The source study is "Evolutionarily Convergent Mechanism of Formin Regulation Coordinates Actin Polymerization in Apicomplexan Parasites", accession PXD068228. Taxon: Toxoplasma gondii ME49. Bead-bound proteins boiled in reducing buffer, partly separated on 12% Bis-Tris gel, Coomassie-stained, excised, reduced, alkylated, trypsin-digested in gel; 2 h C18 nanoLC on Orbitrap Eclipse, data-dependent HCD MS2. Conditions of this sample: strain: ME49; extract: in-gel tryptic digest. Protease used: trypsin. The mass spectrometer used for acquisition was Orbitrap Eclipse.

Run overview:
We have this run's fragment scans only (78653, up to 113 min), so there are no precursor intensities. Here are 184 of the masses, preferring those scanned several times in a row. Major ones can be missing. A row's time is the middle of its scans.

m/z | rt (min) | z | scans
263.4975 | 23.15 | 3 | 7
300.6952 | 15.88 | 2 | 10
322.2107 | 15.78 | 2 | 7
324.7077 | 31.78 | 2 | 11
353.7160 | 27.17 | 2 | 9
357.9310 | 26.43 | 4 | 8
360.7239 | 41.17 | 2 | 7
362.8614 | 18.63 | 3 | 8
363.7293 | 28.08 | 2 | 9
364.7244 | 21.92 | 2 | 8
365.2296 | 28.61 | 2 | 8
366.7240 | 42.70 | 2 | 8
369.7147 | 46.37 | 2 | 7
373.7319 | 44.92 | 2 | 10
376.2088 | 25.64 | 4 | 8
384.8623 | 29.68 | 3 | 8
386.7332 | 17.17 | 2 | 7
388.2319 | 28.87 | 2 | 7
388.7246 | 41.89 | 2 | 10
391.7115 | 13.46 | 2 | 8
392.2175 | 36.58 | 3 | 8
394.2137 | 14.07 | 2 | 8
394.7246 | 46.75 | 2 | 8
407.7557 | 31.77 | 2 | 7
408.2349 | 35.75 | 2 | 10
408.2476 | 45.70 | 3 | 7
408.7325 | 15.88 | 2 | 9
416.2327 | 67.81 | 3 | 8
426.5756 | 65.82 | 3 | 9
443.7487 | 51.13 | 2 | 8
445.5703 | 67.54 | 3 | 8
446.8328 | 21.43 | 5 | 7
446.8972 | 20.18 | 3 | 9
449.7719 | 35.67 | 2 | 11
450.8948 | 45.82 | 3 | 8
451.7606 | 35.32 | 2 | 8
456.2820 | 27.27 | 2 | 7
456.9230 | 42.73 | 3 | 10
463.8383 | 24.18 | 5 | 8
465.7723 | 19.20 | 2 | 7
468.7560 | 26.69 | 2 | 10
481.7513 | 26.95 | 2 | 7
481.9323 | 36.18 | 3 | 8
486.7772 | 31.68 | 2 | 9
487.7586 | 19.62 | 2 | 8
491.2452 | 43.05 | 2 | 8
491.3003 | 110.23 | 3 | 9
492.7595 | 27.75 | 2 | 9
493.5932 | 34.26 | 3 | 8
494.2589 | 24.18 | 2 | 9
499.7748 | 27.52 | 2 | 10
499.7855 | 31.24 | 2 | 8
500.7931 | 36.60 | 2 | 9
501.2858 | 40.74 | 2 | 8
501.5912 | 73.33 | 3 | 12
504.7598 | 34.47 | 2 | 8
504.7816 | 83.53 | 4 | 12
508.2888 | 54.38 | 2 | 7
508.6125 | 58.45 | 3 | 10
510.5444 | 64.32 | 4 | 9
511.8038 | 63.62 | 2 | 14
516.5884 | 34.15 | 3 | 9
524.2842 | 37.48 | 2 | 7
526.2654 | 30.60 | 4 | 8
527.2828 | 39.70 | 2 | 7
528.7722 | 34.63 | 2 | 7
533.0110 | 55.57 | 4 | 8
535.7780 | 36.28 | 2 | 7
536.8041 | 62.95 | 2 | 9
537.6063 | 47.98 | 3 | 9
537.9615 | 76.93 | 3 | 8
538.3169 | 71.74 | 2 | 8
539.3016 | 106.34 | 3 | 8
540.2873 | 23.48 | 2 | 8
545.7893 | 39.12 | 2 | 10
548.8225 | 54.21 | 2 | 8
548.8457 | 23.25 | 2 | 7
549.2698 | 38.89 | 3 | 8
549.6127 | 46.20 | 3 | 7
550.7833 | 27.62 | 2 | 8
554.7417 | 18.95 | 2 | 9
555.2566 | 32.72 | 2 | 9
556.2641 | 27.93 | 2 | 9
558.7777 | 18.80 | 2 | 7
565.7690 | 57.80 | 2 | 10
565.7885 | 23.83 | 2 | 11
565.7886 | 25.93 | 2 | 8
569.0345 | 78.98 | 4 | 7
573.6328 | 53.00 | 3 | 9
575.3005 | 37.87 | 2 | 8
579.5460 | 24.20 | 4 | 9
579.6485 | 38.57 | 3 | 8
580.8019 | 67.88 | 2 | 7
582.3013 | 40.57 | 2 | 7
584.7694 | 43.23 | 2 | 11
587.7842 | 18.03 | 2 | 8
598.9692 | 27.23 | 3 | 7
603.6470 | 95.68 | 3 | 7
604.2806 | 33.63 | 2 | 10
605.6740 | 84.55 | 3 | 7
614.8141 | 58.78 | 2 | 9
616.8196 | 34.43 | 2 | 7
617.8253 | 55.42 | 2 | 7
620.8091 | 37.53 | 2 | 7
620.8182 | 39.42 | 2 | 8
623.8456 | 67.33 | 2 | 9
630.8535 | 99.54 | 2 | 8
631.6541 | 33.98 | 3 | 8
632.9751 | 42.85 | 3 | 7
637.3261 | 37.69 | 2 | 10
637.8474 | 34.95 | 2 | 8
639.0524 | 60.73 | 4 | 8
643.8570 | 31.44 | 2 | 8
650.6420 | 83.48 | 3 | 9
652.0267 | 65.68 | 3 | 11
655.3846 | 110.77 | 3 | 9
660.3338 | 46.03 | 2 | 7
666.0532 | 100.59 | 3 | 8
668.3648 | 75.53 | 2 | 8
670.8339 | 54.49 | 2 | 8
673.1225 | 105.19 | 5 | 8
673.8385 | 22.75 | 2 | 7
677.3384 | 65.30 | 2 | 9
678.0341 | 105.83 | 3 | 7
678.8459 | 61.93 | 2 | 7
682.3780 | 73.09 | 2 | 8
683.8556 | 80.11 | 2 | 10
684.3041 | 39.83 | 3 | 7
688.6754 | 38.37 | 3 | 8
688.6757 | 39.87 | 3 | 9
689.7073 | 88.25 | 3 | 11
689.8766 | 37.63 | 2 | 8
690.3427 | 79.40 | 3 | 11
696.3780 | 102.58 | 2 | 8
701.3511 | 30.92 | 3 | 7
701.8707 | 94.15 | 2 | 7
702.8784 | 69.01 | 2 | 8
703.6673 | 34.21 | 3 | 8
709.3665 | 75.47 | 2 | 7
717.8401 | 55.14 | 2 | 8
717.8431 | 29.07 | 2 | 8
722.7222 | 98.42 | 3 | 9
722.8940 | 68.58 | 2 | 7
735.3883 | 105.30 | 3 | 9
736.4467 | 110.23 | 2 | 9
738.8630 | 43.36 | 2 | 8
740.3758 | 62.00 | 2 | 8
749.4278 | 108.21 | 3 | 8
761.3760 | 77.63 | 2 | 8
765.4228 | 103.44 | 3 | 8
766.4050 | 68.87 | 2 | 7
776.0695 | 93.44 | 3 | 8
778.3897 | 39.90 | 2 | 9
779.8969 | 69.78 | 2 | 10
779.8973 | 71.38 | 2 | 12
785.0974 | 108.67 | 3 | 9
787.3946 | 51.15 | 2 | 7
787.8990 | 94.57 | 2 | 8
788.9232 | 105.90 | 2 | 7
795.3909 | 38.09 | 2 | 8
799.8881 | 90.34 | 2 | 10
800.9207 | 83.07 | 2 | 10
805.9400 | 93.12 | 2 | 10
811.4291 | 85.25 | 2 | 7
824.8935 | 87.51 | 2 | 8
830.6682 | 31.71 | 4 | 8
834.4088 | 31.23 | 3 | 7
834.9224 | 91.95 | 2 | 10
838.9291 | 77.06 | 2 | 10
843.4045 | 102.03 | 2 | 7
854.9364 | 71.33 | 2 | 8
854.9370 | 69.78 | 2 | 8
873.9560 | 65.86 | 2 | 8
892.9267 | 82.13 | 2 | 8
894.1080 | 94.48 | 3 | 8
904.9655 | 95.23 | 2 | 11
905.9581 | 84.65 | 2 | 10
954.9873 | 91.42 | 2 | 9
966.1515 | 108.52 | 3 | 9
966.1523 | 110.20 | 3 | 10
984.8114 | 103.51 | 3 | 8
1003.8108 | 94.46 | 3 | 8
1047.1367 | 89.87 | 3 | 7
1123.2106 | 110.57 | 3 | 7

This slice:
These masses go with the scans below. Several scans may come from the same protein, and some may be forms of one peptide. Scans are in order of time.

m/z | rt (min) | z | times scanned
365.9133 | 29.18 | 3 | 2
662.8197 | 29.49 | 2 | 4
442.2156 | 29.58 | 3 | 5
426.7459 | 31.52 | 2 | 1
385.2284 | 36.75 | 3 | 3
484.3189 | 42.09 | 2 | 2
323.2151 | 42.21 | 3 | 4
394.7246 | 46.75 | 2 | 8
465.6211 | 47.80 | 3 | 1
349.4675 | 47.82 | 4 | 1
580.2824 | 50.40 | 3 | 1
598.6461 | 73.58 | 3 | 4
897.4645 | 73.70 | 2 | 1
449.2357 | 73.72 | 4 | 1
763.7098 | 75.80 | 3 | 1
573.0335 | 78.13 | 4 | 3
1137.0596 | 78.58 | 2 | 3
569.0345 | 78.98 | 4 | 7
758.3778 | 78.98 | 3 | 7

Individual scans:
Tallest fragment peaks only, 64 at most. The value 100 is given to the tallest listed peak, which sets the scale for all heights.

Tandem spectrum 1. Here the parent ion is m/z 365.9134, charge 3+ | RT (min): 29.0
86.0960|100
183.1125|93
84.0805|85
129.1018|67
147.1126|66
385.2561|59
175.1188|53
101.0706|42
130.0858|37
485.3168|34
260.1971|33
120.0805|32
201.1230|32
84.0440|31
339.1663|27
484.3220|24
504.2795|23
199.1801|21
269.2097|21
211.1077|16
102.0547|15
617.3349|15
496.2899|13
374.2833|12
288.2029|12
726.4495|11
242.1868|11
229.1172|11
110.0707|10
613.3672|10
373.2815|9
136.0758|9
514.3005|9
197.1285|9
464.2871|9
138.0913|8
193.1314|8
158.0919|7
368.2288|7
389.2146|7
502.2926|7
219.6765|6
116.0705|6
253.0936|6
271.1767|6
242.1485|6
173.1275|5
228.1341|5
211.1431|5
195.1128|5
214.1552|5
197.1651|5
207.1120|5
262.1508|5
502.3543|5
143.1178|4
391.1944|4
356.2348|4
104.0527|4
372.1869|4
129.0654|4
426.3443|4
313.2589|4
Ranking: {"KLKLVEPLR": "99%"}
Ions assigned:
mz,ion
84.0440,immonium E-H2O
84.0805,immonium K-NH3
86.0960,immonium L/I
102.0547,immonium E
158.0919,y1-NH3+
175.1188,y1+
193.1314,y3++
242.1868,b2+
271.1767,y2-NH3+
288.2029,y2+
368.2288,y3-NH3+
385.2561,y3+
484.3220,y8++
496.2899,y4-H2O+
514.3005,y4+
613.3672,y5+
726.4495,y6+

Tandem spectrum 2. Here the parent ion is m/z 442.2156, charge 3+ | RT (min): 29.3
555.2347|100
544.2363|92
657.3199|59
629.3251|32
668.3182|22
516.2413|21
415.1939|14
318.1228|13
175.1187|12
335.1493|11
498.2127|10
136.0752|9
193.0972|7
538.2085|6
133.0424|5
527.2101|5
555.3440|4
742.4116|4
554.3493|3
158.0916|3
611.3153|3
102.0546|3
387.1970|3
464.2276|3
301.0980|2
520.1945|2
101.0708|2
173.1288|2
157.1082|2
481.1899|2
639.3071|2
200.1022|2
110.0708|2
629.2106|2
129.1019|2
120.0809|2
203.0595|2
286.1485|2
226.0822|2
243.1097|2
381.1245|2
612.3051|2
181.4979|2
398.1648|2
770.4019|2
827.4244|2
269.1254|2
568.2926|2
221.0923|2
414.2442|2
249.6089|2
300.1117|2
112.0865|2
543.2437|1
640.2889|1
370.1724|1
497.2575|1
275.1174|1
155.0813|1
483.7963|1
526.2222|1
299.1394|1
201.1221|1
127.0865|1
Ranking: {"REEELIGYC(+57.02)R": "99%"}
Ions assigned:
mz,ion
102.0546,immonium E
112.0865,immonium R-NH3
133.0424,immonium C(cam)
136.0752,immonium Y
157.1082,y1-H2O+
158.0916,y1-NH3+
175.1187,y1+
193.0972,int. GY-CO
221.0923,int. GY
249.6089,y3++
269.1254,b2-NH3+
286.1485,b2+
318.1228,y2-NH3+
335.1493,y2+
381.1245,int. GYC(+57.02)
387.1970,a3+
398.1648,b3-NH3+
415.1939,b3+
481.1899,y3-NH3+
498.2127,y3+
516.2413,a4+
526.2222,b4-H2O+
527.2101,b4-NH3+
538.2085,y4-NH3+
544.2363,b4+
555.2347,y4+
629.3251,a5+
639.3071,b5-H2O+
640.2889,b5-NH3+
657.3199,b5+
668.3182,y5+
742.4116,a6+
770.4019,b6+
827.4244,b7+

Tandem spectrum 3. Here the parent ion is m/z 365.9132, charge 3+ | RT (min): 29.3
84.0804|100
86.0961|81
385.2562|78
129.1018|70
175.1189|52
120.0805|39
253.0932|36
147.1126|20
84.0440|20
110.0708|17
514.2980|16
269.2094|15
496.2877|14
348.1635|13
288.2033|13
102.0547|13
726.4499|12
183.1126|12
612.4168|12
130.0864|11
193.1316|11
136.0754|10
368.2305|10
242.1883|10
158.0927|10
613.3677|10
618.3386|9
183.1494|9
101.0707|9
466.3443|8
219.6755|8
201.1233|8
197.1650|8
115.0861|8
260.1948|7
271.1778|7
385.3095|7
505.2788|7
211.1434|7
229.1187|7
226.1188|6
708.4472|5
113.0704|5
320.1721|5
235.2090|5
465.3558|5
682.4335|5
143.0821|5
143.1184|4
Same precursor as scan 1 and at about the same time. The peaks in common include that scan's b2+, y1+, y2+, y3+, y3++, y4+, y5+ and y6+.
Ranking: {"KLKLVEPLR": "99%"}
Ions assigned:
mz,ion
84.0440,immonium E-H2O
84.0804,immonium K-NH3
86.0961,immonium L/I
102.0547,immonium E
158.0927,y1-NH3+
175.1189,y1+
193.1316,y3++
242.1883,b2+
271.1778,y2-NH3+
288.2033,y2+
368.2305,y3-NH3+
385.2562,y3+
465.3558,b4-H2O+
466.3443,b4-NH3+
496.2877,y4-H2O+
514.2980,y4+
613.3677,y5+
708.4472,y6-H2O+
726.4499,y6+

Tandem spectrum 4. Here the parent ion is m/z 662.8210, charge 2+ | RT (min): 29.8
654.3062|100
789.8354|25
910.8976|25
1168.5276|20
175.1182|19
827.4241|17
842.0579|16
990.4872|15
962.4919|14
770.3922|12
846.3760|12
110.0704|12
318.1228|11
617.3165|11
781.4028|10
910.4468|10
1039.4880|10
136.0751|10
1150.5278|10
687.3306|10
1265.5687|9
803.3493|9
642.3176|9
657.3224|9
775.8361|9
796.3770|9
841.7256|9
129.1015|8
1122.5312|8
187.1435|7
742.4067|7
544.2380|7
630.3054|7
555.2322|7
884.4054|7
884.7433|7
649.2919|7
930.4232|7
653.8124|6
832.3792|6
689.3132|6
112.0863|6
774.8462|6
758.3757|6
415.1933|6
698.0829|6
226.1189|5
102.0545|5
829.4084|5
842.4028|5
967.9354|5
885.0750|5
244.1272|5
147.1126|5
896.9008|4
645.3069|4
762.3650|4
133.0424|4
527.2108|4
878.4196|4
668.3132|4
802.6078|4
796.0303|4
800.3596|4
Same neutral mass as scan 2, in a different charge state. The peaks in common include scan 2's b3+, b4+, b5+, b6+, b7+, y1+, y4+ and y5+.
Ranking: {"REEELIGYC(+57.02)R": "99%"}
Ions assigned:
mz,ion
102.0545,immonium E
112.0863,immonium R-NH3
133.0424,immonium C(cam)
136.0751,immonium Y
175.1182,y1+
318.1228,y2-NH3+
415.1933,b3+
527.2108,b4-NH3+
544.2380,b4+
555.2322,y4+
653.8124,precursor-H2O++
654.3062,precursor-NH3++
657.3224,b5+
668.3132,y5+
742.4067,a6+
770.3922,b6+
781.4028,y6+
827.4241,b7+
910.4468,y7+
962.4919,a8+
990.4872,b8+
1039.4880,y8+
1150.5278,b9+
1168.5276,y9+

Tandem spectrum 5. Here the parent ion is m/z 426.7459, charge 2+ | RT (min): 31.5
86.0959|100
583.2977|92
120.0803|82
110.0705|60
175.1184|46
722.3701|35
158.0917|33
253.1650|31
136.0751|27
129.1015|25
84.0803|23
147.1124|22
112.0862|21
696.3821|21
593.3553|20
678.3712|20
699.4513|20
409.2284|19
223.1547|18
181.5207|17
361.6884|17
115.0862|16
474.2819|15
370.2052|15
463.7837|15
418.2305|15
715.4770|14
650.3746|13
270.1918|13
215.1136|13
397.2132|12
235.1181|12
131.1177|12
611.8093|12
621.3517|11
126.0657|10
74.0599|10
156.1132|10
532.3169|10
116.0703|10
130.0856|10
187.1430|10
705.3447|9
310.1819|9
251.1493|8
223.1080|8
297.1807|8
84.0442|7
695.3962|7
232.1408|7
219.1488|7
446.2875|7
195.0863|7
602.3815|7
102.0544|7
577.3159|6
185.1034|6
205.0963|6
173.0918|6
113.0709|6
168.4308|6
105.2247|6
Ranking: {"LRGFFGR": "95%"}
Ions assigned:
mz,ion
86.0959,immonium L/I
112.0862,immonium R-NH3
120.0803,immonium F
158.0917,y1-NH3+
175.1184,y1+
205.0963,int. GF
215.1136,y2-NH3+
232.1408,y2+
253.1650,b2-NH3+
270.1918,b2+
361.6884,y6-NH3++
370.2052,y6++
418.2305,precursor-NH3++
446.2875,a4+
474.2819,b4+
583.2977,y5+
593.3553,a5+
621.3517,b5+
650.3746,a6+
678.3712,b6+
722.3701,y6-NH3+

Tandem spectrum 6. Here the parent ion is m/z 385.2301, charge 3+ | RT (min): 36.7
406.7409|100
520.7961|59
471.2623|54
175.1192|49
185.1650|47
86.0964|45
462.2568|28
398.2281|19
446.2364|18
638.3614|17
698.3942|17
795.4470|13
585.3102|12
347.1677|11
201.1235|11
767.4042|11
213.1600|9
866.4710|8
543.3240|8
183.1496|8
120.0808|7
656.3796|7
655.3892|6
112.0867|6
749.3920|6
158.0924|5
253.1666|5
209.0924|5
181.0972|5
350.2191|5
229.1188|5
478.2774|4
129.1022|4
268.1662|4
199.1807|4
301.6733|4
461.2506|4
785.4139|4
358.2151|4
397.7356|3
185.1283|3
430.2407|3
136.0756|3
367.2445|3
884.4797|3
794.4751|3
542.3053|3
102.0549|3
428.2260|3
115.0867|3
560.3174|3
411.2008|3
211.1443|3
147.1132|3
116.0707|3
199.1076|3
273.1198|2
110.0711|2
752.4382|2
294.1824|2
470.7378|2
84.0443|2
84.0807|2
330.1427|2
Ranking: {"LVEPLRVGDR": "90%"}
Ions assigned:
mz,ion
84.0443,immonium E-H2O
86.0964,immonium L/I
102.0549,immonium E
112.0867,immonium R-NH3
158.0924,y1-NH3+
175.1192,y1+
183.1496,int. PL-CO
185.1650,a2+
201.1235,int. VE-CO
211.1443,int. PL
213.1600,b2+
229.1188,int. VE
273.1198,y2-NH3+
301.6733,y5++
330.1427,y3-NH3+
347.1677,y3+
358.2151,y6++
367.2445,int. PLR
397.7356,y7-H2O++
398.2281,y7-NH3++
406.7409,y7++
428.2260,y4-H2O+
446.2364,y4+
462.2568,y8-H2O++
471.2623,y8++
520.7961,y9++
585.3102,y5-NH3+
638.3614,int. PLRVGD
698.3942,y6-NH3+
795.4470,y7-NH3+

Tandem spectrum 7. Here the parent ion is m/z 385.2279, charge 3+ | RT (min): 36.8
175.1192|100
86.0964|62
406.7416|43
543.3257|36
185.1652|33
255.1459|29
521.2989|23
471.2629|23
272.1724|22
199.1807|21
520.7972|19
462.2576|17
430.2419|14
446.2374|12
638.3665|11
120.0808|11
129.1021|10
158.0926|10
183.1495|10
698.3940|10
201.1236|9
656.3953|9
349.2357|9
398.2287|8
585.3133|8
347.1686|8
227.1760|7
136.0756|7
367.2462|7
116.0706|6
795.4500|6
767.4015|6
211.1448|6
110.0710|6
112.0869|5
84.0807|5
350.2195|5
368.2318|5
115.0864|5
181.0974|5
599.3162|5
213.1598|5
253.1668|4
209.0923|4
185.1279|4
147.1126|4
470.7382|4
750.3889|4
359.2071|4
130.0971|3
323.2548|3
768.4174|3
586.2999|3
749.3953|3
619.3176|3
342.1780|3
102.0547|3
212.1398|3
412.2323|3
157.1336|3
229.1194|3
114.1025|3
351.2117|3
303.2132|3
The same precursor as scan 6 and at about the same time. Recurring here: scan 6's b2+, y1+, y3+, y4+, y7++, y8++ and y9++.
Ranking: {"LVEPLRVGDR": "99%"}
Ions assigned:
mz,ion
86.0964,immonium L/I
102.0547,immonium E
112.0869,immonium R-NH3
158.0926,y1-NH3+
175.1192,y1+
183.1495,int. PL-CO
185.1652,a2+
201.1236,int. VE-CO
211.1448,int. PL
213.1598,b2+
229.1194,int. VE
347.1686,y3+
367.2462,int. PLR
398.2287,y7-NH3++
406.7416,y7++
446.2374,y4+
462.2576,y8-H2O++
471.2629,y8++
520.7972,y9++
521.2989,y9++ isotope
585.3133,y5-NH3+
638.3665,int. PLRVGD
698.3940,y6-NH3+
795.4500,y7-NH3+

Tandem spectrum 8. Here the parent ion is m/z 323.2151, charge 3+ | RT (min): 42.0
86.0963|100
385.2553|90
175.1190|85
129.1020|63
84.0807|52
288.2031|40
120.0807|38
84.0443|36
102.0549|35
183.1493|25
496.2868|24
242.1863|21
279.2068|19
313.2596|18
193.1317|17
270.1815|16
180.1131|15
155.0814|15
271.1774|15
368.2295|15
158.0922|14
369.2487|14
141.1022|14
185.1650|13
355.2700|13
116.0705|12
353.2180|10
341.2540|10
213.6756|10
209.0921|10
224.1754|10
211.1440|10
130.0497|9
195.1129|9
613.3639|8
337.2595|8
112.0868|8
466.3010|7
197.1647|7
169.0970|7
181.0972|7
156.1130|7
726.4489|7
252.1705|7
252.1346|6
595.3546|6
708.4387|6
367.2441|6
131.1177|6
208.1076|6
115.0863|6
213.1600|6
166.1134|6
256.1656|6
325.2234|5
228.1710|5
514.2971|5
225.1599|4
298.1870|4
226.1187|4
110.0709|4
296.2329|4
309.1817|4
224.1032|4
Against scan 3, the neutral mass is about 128.09 Da lighter. Recurring here: that scan's y1+, y2+, y3+, y3++, y4+, y5+ and y6+.
Ranking: {"LKLVEPLR": "98%"}
Ions assigned:
mz,ion
84.0443,immonium E-H2O
84.0807,immonium K-NH3
86.0963,immonium L/I
102.0549,immonium E
112.0868,immonium R-NH3
158.0922,y1-NH3+
175.1190,y1+
183.1493,int. PL-CO
185.1650,int. LV-CO
193.1317,y3++
211.1440,int. PL
213.1600,int. LV
224.1754,b2-H2O+
225.1599,b2-NH3+
242.1863,b2+
271.1774,y2-NH3+
288.2031,y2+
337.2595,b3-H2O+
341.2540,int. KLV
355.2700,b3+
367.2441,y3-H2O+
368.2295,y3-NH3+
385.2553,y3+
496.2868,y4-H2O+
514.2971,y4+
595.3546,y5-H2O+
613.3639,y5+
708.4387,y6-H2O+
726.4489,y6+

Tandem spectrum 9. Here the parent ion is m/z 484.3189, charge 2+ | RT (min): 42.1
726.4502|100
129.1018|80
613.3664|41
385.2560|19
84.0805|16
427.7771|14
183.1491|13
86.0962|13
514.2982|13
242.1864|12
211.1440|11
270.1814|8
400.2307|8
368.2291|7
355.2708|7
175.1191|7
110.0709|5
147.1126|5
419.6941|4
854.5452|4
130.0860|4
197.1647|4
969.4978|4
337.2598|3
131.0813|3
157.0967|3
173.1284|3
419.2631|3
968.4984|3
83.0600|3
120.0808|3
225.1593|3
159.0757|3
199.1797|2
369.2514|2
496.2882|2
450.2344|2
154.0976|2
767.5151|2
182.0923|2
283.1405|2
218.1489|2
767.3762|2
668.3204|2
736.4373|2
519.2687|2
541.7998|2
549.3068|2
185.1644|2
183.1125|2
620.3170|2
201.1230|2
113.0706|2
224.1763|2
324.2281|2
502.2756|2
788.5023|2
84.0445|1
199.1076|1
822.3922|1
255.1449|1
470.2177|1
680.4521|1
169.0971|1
Same neutral mass as scan 8, at another charge and at about the same time. Shared peaks include scan 8's b2+, b3+, y1+, y3+, y4+, y5+ and y6+.
Ranking: {"LKLVEPLR": "99%"}
Ions assigned:
mz,ion
84.0445,immonium E-H2O
84.0805,immonium K-NH3
86.0962,immonium L/I
175.1191,y1+
183.1491,int. PL-CO
211.1440,int. PL
224.1763,b2-H2O+
225.1593,b2-NH3+
242.1864,b2+
337.2598,b3-H2O+
355.2708,b3+
368.2291,y3-NH3+
385.2560,y3+
419.2631,y7-NH3++
427.7771,y7++
496.2882,y4-H2O+
514.2982,y4+
613.3664,y5+
726.4502,y6+
854.5452,y7+

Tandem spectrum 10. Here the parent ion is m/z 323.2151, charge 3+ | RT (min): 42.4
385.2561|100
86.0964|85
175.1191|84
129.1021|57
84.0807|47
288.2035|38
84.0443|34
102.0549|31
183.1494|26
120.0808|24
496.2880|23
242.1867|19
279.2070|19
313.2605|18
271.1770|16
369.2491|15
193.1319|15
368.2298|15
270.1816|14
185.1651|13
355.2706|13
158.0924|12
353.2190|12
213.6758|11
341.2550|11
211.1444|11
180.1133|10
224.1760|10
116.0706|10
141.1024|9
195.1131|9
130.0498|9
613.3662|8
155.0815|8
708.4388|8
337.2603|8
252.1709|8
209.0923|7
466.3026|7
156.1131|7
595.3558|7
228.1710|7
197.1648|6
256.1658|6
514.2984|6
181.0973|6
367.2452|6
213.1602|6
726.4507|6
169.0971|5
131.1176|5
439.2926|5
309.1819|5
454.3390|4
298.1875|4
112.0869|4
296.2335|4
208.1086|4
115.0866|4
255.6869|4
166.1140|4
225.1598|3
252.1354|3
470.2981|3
Same precursor as scan 8 and at about the same time. Shared peaks include scan 8's b3+, y1+, y2+, y3+, y3++, y4+, y5+ and y6+.
Ranking: {"LKLVEPLR": "98%"}
Ions assigned:
mz,ion
84.0443,immonium E-H2O
84.0807,immonium K-NH3
86.0964,immonium L/I
102.0549,immonium E
112.0869,immonium R-NH3
158.0924,y1-NH3+
175.1191,y1+
183.1494,int. PL-CO
185.1651,int. LV-CO
193.1319,y3++
211.1444,int. PL
213.1602,int. LV
224.1760,b2-H2O+
225.1598,b2-NH3+
242.1867,b2+
271.1770,y2-NH3+
288.2035,y2+
337.2603,b3-H2O+
341.2550,int. KLV
355.2706,b3+
367.2452,y3-H2O+
368.2298,y3-NH3+
385.2561,y3+
454.3390,b4+
470.2981,int. KLVE
496.2880,y4-H2O+
514.2984,y4+
595.3558,y5-H2O+
613.3662,y5+
708.4388,y6-H2O+
726.4507,y6+

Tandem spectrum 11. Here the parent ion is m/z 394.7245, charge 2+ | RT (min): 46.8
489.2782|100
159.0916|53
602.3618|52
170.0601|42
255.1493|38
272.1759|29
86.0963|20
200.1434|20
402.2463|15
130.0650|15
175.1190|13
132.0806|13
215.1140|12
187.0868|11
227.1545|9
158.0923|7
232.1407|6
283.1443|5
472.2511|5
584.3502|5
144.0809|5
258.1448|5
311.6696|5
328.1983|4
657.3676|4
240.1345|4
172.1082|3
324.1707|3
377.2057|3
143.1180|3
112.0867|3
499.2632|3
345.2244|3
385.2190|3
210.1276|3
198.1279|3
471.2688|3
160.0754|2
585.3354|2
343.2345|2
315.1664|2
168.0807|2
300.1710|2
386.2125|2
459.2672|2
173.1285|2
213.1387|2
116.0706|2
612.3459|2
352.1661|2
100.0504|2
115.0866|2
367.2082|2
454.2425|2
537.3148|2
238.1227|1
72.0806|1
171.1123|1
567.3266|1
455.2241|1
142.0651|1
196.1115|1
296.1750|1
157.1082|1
Ranking: {"WLSGLGR": "99%"}
Ions assigned:
mz,ion
86.0963,immonium L/I
112.0867,immonium R-NH3
143.1180,int. GL-CO
157.1082,y1-H2O+
158.0923,y1-NH3+
159.0916,immonium W
171.1123,int. GL
175.1190,y1+
215.1140,y2-NH3+
232.1407,y2+
240.1345,int. LSG-H2O
258.1448,int. LSG
272.1759,a2+
300.1710,b2+
315.1664,int. SGLG
328.1983,y3-NH3+
345.2244,y3+
385.2190,y4-NH3+
386.2125,precursor-NH3++
402.2463,y4+
471.2688,y5-H2O+
472.2511,y5-NH3+
489.2782,y5+
584.3502,y6-H2O+
585.3354,y6-NH3+
602.3618,y6+

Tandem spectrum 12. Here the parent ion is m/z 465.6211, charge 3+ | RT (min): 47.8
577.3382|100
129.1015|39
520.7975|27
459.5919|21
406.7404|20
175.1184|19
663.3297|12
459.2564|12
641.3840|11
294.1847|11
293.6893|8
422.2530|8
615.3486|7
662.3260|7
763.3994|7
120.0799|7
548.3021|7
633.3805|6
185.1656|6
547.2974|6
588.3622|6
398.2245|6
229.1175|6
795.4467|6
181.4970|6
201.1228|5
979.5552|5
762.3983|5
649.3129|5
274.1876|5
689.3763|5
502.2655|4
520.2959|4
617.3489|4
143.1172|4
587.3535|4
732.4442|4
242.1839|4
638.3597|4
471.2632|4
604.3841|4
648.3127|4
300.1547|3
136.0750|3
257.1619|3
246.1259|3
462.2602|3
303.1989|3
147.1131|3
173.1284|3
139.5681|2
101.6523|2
Compared with scan 6, the neutral mass is about 241.17 Da heavier. The peaks in common include scan 6's y1+, y7++, y8++ and y9++.
Ranking: {"LKLVEPLRVGDR": "99%"}
Ions assigned:
mz,ion
175.1184,y1+
201.1228,int. VE-CO
229.1175,int. VE
242.1839,b2+
398.2245,y7-NH3++
406.7404,y7++
462.2602,y8-H2O++
471.2632,y8++
520.7975,y9++
577.3382,y10++
638.3597,int. PLRVGD
641.3840,y11++
795.4467,y7-NH3+

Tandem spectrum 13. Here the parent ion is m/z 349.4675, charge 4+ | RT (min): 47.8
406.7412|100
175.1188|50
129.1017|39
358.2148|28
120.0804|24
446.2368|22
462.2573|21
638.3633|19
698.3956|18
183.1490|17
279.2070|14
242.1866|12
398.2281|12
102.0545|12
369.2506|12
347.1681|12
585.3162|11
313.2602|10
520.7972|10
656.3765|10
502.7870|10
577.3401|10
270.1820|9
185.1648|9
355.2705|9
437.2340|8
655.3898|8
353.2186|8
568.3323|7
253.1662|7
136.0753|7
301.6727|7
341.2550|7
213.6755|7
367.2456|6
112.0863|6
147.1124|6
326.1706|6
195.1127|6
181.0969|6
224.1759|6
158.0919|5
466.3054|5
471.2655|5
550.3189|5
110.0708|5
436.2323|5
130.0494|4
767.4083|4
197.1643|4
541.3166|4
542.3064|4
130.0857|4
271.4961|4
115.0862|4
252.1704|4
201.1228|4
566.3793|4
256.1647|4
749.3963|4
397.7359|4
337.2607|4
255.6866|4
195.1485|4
Same neutral mass as scan 12, at another charge and at about the same time. Shared peaks include that scan's b2+, y1+, y7++, y8++, y9++ and y10++.
Ranking: {"LKLVEPLRVGDR": "99%"}
Ions assigned:
mz,ion
102.0545,immonium E
112.0863,immonium R-NH3
158.0919,y1-NH3+
175.1188,y1+
224.1759,b2-H2O+
242.1866,b2+
271.4961,y7+++
301.6727,y5++
326.1706,int. VEP
337.2607,b3-H2O+
341.2550,int. KLV
347.1681,y3+
355.2705,b3+
358.2148,y6++
367.2456,int. PLR
397.7359,y7-H2O++
398.2281,y7-NH3++
406.7412,y7++
446.2368,y4+
462.2573,y8-H2O++
466.3054,b8-H2O++
471.2655,y8++
520.7972,y9++
568.3323,y10-H2O++
577.3401,y10++
585.3162,y5-NH3+
638.3633,int. PLRVGD
698.3956,y6-NH3+

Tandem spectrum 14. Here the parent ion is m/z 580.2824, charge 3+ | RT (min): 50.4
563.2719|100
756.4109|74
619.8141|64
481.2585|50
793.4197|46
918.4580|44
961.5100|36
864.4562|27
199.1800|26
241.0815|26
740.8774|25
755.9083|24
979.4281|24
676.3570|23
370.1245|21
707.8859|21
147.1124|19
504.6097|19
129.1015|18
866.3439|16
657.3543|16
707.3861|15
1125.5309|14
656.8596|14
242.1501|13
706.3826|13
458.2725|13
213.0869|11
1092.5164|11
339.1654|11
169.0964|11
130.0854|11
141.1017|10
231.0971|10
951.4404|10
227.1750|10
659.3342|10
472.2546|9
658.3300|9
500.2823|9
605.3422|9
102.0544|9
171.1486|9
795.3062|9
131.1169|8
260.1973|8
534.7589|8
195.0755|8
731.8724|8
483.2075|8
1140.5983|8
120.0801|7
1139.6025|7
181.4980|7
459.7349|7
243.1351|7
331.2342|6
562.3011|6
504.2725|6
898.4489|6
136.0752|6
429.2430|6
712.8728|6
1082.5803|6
Ranking: {"EEELIGYC(+57.02)REEALK": "99%"}
Ions assigned:
mz,ion
102.0544,a1+
129.1015,y1-H2O+
130.0854,y1-NH3+
136.0752,immonium Y
147.1124,y1+
231.0971,a2+
241.0815,b2-H2O+
260.1973,y2+
331.2342,y3+
370.1245,b3-H2O+
483.2075,b4-H2O+
534.7589,y8++
563.2719,y9++
619.8141,y10++
676.3570,y11++
731.8724,y12-H2O++
740.8774,y12++
1125.5309,y9+
Apparently also in the isolation window: VVPASTFPSVR, charge 2, m/z 580.33; its peaks: y4+ 458.2725, y5+ 605.3422, y7+ 793.4197, y8+ 864.4562, y9+ 961.5100

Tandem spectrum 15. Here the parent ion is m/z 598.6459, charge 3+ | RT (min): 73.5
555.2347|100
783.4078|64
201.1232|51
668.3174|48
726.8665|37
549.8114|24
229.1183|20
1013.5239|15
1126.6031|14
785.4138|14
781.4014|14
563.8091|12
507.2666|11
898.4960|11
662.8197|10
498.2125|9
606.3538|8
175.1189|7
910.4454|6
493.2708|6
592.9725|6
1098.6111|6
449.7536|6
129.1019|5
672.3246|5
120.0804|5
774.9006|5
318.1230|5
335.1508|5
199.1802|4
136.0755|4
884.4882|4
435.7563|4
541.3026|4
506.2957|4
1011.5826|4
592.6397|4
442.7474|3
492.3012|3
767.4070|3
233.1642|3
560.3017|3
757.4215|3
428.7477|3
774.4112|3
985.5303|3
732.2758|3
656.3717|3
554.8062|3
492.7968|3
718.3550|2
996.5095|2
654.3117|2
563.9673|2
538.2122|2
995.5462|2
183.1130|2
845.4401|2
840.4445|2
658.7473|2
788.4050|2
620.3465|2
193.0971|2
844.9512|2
Against scan 4, this peptide measures about 469.29 Da heavier. Shared peaks include scan 4's y1+, y4+, y5+, y6+ and y7+. Moved by the same mass: scan 4's b3+ to 884.4882 (b7+ here), b4+ to 1013.5239 (b8+ here), b5+ to 1126.6031 (b9+ here).
Ranking: {"DLLKREEELIGYC(+57.02)R": "99%"}
Ions assigned:
mz,ion
136.0755,immonium Y
175.1189,y1+
201.1232,a2+
229.1183,b2+
318.1230,y2-NH3+
335.1508,y2+
442.7474,b7++
498.2125,y3+
507.2666,b8++
538.2122,y4-NH3+
554.8062,b9-H2O++
555.2347,y4+
560.3017,y13+++
563.8091,b9++
592.6397,precursor-H2O+++
592.9725,precursor-NH3+++
620.3465,b10++
654.3117,y10-NH3++
662.8197,y10++
668.3174,y5+
718.3550,y11-NH3++
726.8665,y11++
774.9006,y12-NH3++
781.4014,y6+
783.4078,y12++
884.4882,b7+
910.4454,y7+
985.5303,a8+
1013.5239,b8+
1098.6111,a9+
1126.6031,b9+

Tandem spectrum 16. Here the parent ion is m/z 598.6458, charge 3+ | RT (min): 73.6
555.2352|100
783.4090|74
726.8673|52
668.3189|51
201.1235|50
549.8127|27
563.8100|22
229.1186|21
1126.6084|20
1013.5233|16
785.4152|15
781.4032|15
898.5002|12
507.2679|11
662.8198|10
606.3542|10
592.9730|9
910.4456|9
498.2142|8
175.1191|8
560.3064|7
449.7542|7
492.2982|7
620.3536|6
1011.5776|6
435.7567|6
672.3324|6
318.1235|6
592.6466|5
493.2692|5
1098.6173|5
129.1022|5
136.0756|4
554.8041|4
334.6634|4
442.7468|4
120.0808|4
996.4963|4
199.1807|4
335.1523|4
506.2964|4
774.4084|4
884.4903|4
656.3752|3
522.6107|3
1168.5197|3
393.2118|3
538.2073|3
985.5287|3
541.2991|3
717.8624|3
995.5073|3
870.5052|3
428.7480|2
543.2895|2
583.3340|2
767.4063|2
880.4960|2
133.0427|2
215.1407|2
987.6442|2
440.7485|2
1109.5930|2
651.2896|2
The same precursor as scan 15 and at about the same time. The peaks in common include that scan's y4+, y5+, y6+, y7+, y10++, y11++, y12++ and y13+++.
Ranking: {"DLLKREEELIGYC(+57.02)R": "99%"}
Ions assigned:
mz,ion
133.0427,immonium C(cam)
136.0756,immonium Y
175.1191,y1+
201.1235,a2+
229.1186,b2+
318.1235,y2-NH3+
334.6634,y5++
335.1523,y2+
442.7468,b7++
498.2142,y3+
507.2679,b8++
522.6107,y12+++
538.2073,y4-NH3+
543.2895,int. KREE
554.8041,b9-H2O++
555.2352,y4+
560.3064,y13+++
563.8100,b9++
592.6466,precursor-H2O+++
592.9730,precursor-NH3+++
620.3536,b10++
651.2896,y5-NH3+
662.8198,y10++
668.3189,y5+
717.8624,y11-H2O++
726.8673,y11++
774.4084,y12-H2O++
781.4032,y6+
783.4090,y12++
884.4903,b7+
910.4456,y7+
985.5287,a8+
995.5073,b8-H2O+
996.4963,b8-NH3+
1013.5233,b8+
1098.6173,a9+
1109.5930,b9-NH3+
1126.6084,b9+

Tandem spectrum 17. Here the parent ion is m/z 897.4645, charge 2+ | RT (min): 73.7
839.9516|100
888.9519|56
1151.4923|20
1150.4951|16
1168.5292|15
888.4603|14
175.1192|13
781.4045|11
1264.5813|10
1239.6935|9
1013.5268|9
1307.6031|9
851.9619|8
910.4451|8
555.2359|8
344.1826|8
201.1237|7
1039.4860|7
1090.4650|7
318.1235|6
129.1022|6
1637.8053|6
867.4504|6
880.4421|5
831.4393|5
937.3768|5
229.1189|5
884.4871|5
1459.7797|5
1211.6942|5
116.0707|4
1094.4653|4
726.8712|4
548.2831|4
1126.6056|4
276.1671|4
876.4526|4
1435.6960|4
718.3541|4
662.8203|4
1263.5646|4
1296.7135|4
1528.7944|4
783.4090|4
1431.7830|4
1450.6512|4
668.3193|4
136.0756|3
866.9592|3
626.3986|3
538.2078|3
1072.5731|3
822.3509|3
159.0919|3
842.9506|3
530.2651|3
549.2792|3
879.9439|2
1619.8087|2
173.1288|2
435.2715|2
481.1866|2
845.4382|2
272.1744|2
Same neutral mass as scan 16, in a different charge state and at about the same time. The peaks in common include scan 16's y1+, y4+, y5+, y6+, y7+, y10++, y11++ and y12++.
Ranking: {"DLLKREEELIGYC(+57.02)R": "99%"}
Ions assigned:
mz,ion
136.0756,immonium Y
175.1192,y1+
201.1237,a2+
229.1189,b2+
318.1235,y2-NH3+
481.1866,y3-NH3+
538.2078,y4-NH3+
555.2359,y4+
626.3986,b5+
662.8203,y10++
668.3193,y5+
718.3541,y11-NH3++
726.8712,y11++
781.4045,y6+
783.4090,y12++
831.4393,y13-NH3++
839.9516,y13++
867.4504,b7-NH3+
884.4871,b7+
888.4603,precursor-H2O++
888.9519,precursor-NH3++
910.4451,y7+
1013.5268,b8+
1039.4860,y8+
1126.6056,b9+
1168.5292,y9+
1211.6942,a10+
1239.6935,b10+
1296.7135,b11+
1307.6031,y10-NH3+
1431.7830,a12+
1435.6960,y11-NH3+
1459.7797,b12+
1619.8087,b13+

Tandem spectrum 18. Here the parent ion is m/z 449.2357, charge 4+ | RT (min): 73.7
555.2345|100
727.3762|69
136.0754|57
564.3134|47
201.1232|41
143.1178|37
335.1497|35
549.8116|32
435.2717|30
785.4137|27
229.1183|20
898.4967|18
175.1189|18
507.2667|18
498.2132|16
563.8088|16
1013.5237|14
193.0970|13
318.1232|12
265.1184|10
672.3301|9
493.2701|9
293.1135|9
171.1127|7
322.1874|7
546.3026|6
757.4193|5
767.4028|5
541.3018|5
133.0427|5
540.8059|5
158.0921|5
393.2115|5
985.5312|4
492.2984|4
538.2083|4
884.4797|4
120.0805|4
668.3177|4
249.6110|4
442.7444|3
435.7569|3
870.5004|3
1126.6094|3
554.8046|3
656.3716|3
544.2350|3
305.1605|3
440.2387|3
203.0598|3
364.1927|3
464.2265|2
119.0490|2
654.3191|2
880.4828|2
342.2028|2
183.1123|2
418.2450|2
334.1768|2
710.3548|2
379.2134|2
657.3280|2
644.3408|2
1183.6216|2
The same neutral mass as scan 17, at another charge and at about the same time. Shared peaks include scan 17's b2+, b7+, b8+, b9+, y1+, y4+ and y5+.
Ranking: {"DLLKREEELIGYC(+57.02)R": "99%"}
Ions assigned:
mz,ion
133.0427,immonium C(cam)
136.0754,immonium Y
158.0921,y1-NH3+
175.1189,y1+
201.1232,a2+
229.1183,b2+
249.6110,y3++
318.1232,y2-NH3+
335.1497,y2+
342.2028,b3+
442.7444,b7++
498.2132,y3+
507.2667,b8++
538.2083,y4-NH3+
544.2350,int. REEE
554.8046,b9-H2O++
555.2345,y4+
563.8088,b9++
668.3177,y5+
884.4797,b7+
985.5312,a8+
1013.5237,b8+
1126.6094,b9+
Apparently also in the isolation window: GLYELFR, charge 2, m/z 449.25; its peaks: b2+ 171.1127, y2+ 322.1874, b3+ 334.1768, y3+ 435.2717, y4+ 564.3134, y5+ 727.3762

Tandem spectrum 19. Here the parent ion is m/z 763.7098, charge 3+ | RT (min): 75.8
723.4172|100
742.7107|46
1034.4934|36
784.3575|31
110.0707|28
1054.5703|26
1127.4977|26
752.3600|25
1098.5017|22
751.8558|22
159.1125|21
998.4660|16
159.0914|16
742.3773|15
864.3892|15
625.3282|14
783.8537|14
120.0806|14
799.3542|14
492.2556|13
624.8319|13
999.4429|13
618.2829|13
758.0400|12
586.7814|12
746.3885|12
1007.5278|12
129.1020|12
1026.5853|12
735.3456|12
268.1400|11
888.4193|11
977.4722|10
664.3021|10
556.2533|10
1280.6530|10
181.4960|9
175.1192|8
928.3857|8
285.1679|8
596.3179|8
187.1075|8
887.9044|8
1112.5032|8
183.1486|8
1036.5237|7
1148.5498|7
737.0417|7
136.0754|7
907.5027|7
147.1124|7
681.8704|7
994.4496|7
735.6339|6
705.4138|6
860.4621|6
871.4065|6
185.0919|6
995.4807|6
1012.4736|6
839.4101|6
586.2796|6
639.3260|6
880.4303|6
Ranking: {"QRPLLDPSFHGLEAGDSFM(+15.99)R": "99%"}
Ions assigned:
mz,ion
110.0707,immonium H
120.0806,immonium F
175.1192,y1+
268.1400,b2-NH3+
285.1679,b2+
492.2556,y4-CH4SO+
556.2533,y4+
586.2796,y11-CH4SO++
596.3179,b10++
618.2829,y11++
624.8319,b11++
625.3282,b11++ isotope
639.3260,int. PSFHGL
705.4138,b6-H2O+
723.4172,b6+
735.3456,y7-CH4SO+
742.3773,precursor-CH4SO+++
751.8558,y14-CH4SO++
752.3600,y14-CH4SO++ isotope
758.0400,precursor-NH3+++
783.8537,y14++
799.3542,y7+
864.3892,y8-CH4SO+
907.5027,b8+
928.3857,y8+
977.4722,y9-CH4SO+
1034.4934,y10-CH4SO+
1054.5703,b9+
1098.5017,y10+

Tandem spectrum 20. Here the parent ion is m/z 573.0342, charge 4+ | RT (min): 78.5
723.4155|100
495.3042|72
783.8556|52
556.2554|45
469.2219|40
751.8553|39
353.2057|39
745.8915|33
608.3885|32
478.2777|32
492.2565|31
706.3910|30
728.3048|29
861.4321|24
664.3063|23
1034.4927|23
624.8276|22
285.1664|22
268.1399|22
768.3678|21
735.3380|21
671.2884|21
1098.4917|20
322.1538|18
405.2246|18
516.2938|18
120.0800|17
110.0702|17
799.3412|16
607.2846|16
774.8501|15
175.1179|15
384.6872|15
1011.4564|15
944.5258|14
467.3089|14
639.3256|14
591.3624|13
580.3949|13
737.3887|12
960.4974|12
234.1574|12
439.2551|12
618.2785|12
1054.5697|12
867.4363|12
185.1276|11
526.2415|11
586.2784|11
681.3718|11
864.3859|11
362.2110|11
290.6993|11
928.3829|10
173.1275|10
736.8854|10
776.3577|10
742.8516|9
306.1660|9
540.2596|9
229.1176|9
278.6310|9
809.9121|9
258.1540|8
The same neutral mass as scan 19, at another charge, but 3 min later. Shared peaks include that scan's b11++, y1+, y4+, y7+, y8+, y10+, y11++ and y14++.
Ranking: {"QRPLLDPSFHGLEAGDSFM(+15.99)R": "99%"}
Ions assigned:
mz,ion
110.0702,immonium H
120.0800,immonium F
175.1179,y1+
229.1176,int. LD
258.1540,y2-CH4SO+
268.1399,b2-NH3+
278.6310,y4++
285.1664,b2+
322.1538,y2+
353.2057,b6-H2O++
362.2110,b6++
405.2246,y3-CH4SO+
439.2551,int. PLLD
467.3089,a4+
469.2219,y3+
478.2777,b4-NH3+
492.2565,y4-CH4SO+
495.3042,b4+
526.2415,int. PSFHG
556.2554,y4+
580.3949,a5+
586.2784,y11-CH4SO++
591.3624,b5-NH3+
607.2846,y5-CH4SO+
608.3885,b5+
618.2785,y11++
624.8276,b11++
639.3256,int. PSFHGL
664.3063,y6-CH4SO+
671.2884,y5+
681.3718,b12++
706.3910,b6-NH3+
723.4155,b6+
728.3048,y6+
735.3380,y7-CH4SO+
736.8854,b13-H2O++
737.3887,b13-H2O++ isotope
745.8915,b13++
751.8553,y14-CH4SO++
774.8501,y14-H2O++
783.8556,y14++
799.3412,y7+
864.3859,y8-CH4SO+
867.4363,b16++
928.3829,y8+
1034.4927,y10-CH4SO+
1054.5697,b9+
1098.4917,y10+

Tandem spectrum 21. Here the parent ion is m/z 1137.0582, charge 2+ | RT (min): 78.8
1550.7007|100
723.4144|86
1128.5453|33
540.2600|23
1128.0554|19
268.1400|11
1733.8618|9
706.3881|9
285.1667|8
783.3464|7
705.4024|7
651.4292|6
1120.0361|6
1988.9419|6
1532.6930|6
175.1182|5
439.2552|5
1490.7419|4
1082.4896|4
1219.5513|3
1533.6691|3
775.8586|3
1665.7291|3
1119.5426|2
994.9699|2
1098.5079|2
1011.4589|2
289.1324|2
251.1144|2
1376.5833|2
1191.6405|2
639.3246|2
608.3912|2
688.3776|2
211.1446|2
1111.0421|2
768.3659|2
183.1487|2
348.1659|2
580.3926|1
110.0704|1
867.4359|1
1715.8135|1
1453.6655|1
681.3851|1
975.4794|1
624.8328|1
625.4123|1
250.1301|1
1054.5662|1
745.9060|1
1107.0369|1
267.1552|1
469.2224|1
Compared with scan 19, the neutral mass is about 16.01 Da lighter. Shared peaks include scan 19's b2+, b6+, b9+, b11++ and y1+. Moved by the same mass, divided by the ion's charge: that scan's y4+ to 540.2600, y7+ to 783.3464, y10+ to 1082.4896, y14++ to 775.8586.
Ranking: {"QRPLLDPSFHGLEAGDSFMR": "99%"}
Ions assigned:
mz,ion
110.0704,immonium H
175.1182,y1+
183.1487,int. PL-CO
211.1446,int. PL
267.1552,b2-H2O+
268.1400,b2-NH3+
285.1667,b2+
289.1324,y2-NH3+
439.2552,int. PLLD
469.2224,int. PSFH
540.2600,y4+
580.3926,a5+
608.3912,b5+
624.8328,b11++
639.3246,int. PSFHGL
705.4024,b6-H2O+
706.3881,b6-NH3+
723.4144,b6+
775.8586,y14++
783.3464,y7+
867.4359,b16++
975.4794,b18-H2O++
994.9699,y18++
1054.5662,b9+
1082.4896,y10+
1128.0554,precursor-H2O++
1128.5453,precursor-NH3++
1191.6405,b10+
1219.5513,y11+
1453.6655,y13+
1532.6930,y14-H2O+
1533.6691,y14-NH3+
1550.7007,y14+
1665.7291,y15+
1733.8618,b16+
1988.9419,y18+

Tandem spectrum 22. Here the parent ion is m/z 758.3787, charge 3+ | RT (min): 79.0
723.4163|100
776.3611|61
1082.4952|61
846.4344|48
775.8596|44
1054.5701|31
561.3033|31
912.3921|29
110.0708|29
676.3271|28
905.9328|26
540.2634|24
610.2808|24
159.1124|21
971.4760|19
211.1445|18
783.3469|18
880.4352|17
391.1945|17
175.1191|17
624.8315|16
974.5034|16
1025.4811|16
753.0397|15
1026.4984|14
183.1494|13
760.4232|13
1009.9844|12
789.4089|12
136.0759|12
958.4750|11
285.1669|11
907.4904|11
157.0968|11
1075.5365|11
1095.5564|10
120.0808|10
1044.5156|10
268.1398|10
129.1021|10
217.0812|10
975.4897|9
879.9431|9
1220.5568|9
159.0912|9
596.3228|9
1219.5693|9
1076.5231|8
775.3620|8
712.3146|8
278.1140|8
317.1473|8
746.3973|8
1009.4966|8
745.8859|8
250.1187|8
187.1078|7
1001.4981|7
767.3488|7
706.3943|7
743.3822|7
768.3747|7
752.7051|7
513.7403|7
The same neutral mass as scan 21, in a different charge state and at about the same time. Shared peaks include scan 21's b9+, b11++, y1+, y4+, y7+, y10+, y11+ and y14++.
Ranking: {"QRPLLDPSFHGLEAGDSFMR": "99%"}
Ions assigned:
mz,ion
110.0708,immonium H
120.0808,immonium F
175.1191,y1+
183.1494,int. PL-CO
211.1445,int. PL
268.1398,b2-NH3+
285.1669,b2+
540.2634,y4+
596.3228,b10++
610.2808,y11++
624.8315,b11++
706.3943,b6-NH3+
712.3146,y6+
723.4163,b6+
745.8859,b13++
752.7051,precursor-NH3+++
753.0397,precursor-NH3+++ isotope
767.3488,y14-NH3++
775.8596,y14++
776.3611,y14++ isotope
783.3469,y7+
907.4904,b8+
912.3921,y8+
975.4897,b18-H2O++
1025.4811,y9+
1054.5701,b9+
1082.4952,y10+
1219.5693,y11+

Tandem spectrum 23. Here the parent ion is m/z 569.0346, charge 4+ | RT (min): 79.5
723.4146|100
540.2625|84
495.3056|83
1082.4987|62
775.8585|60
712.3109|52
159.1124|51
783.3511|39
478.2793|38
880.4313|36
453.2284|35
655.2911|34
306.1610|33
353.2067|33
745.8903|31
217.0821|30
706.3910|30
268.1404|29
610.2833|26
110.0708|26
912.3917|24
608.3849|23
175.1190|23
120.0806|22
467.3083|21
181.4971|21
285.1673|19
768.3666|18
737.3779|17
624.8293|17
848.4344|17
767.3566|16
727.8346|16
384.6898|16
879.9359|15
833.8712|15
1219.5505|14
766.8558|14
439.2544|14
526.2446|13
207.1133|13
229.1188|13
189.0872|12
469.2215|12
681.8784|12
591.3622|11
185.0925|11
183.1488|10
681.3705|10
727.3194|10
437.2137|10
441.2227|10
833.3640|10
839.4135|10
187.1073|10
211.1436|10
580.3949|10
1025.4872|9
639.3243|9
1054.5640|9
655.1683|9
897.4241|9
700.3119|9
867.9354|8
The same neutral mass as scan 22, at another charge. Recurring here: that scan's y6+, y7+, y8+, y9+, y10+, y11+, y11++ and y14++.
Ranking: {"QRPLLDPSFHGLEAGDSFMR": "99%"}
Ions assigned:
mz,ion
110.0708,immonium H
120.0806,immonium F
175.1190,y1+
183.1488,int. PL-CO
185.0925,int. PS
211.1436,int. PL
229.1188,int. LD
268.1404,b2-NH3+
285.1673,b2+
306.1610,y2+
353.2067,b6-H2O++
437.2137,int. HGLE
439.2544,int. PLLD
453.2284,y3+
467.3083,a4+
469.2215,int. PSFH
478.2793,b4-NH3+
495.3056,b4+
526.2446,int. PSFHG
540.2625,y4+
580.3949,a5+
591.3622,b5-NH3+
608.3849,b5+
610.2833,y11++
624.8293,b11++
639.3243,int. PSFHGL
655.2911,y5+
681.3705,b12++
681.8784,b12++ isotope
706.3910,b6-NH3+
712.3109,y6+
723.4146,b6+
727.3194,y13++
737.3779,b13-NH3++
745.8903,b13++
766.8558,y14-H2O++
767.3566,y14-NH3++
775.8585,y14++
783.3511,y7+
833.3640,y15++
833.8712,y15++ isotope
912.3917,y8+
1025.4872,y9+
1054.5640,b9+
1082.4987,y10+
1219.5505,y11+

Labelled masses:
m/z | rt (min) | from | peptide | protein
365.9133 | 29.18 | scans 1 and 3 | KLKLVEPLR | ROP5
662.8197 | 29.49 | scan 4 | REEELIGYC(+57.02)R | ROP5
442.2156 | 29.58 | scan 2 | REEELIGYC(+57.02)R | ROP5
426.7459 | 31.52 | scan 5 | LRGFFGR | ROP5
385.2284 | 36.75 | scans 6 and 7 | LVEPLRVGDR | ROP5
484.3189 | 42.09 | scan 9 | LKLVEPLR | ROP5
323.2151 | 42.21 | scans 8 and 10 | LKLVEPLR | ROP5
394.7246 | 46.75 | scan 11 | WLSGLGR | ROP5
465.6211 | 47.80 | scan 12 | LKLVEPLRVGDR | ROP5
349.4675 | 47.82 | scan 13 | LKLVEPLRVGDR | ROP5
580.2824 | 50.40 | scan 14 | EEELIGYC(+57.02)REEALK | ROP5
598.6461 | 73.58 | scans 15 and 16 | DLLKREEELIGYC(+57.02)R | ROP5
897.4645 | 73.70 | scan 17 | DLLKREEELIGYC(+57.02)R | ROP5
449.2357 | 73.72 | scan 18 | DLLKREEELIGYC(+57.02)R | ROP5
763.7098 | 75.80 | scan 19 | QRPLLDPSFHGLEAGDSFM(+15.99)R | ROP5
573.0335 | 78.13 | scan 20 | QRPLLDPSFHGLEAGDSFM(+15.99)R | ROP5
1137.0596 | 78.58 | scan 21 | QRPLLDPSFHGLEAGDSFMR | ROP5
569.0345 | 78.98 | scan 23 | QRPLLDPSFHGLEAGDSFMR | ROP5
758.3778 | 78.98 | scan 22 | QRPLLDPSFHGLEAGDSFMR | ROP5

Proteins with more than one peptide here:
- Scans 1, 2, 3, 4, 5, 6, 7, 8, 9, 10, 11, 12, 13, 14, 15, 16, 17, 18, 19, 20, 21, 22 and 23: 10 peptides of Polymorphic pseudokinase ROP5 (ROP5, F2YGR7). These scans cover residues 136-142, 147-153, 163-201 and 233-245 of its 549 residues.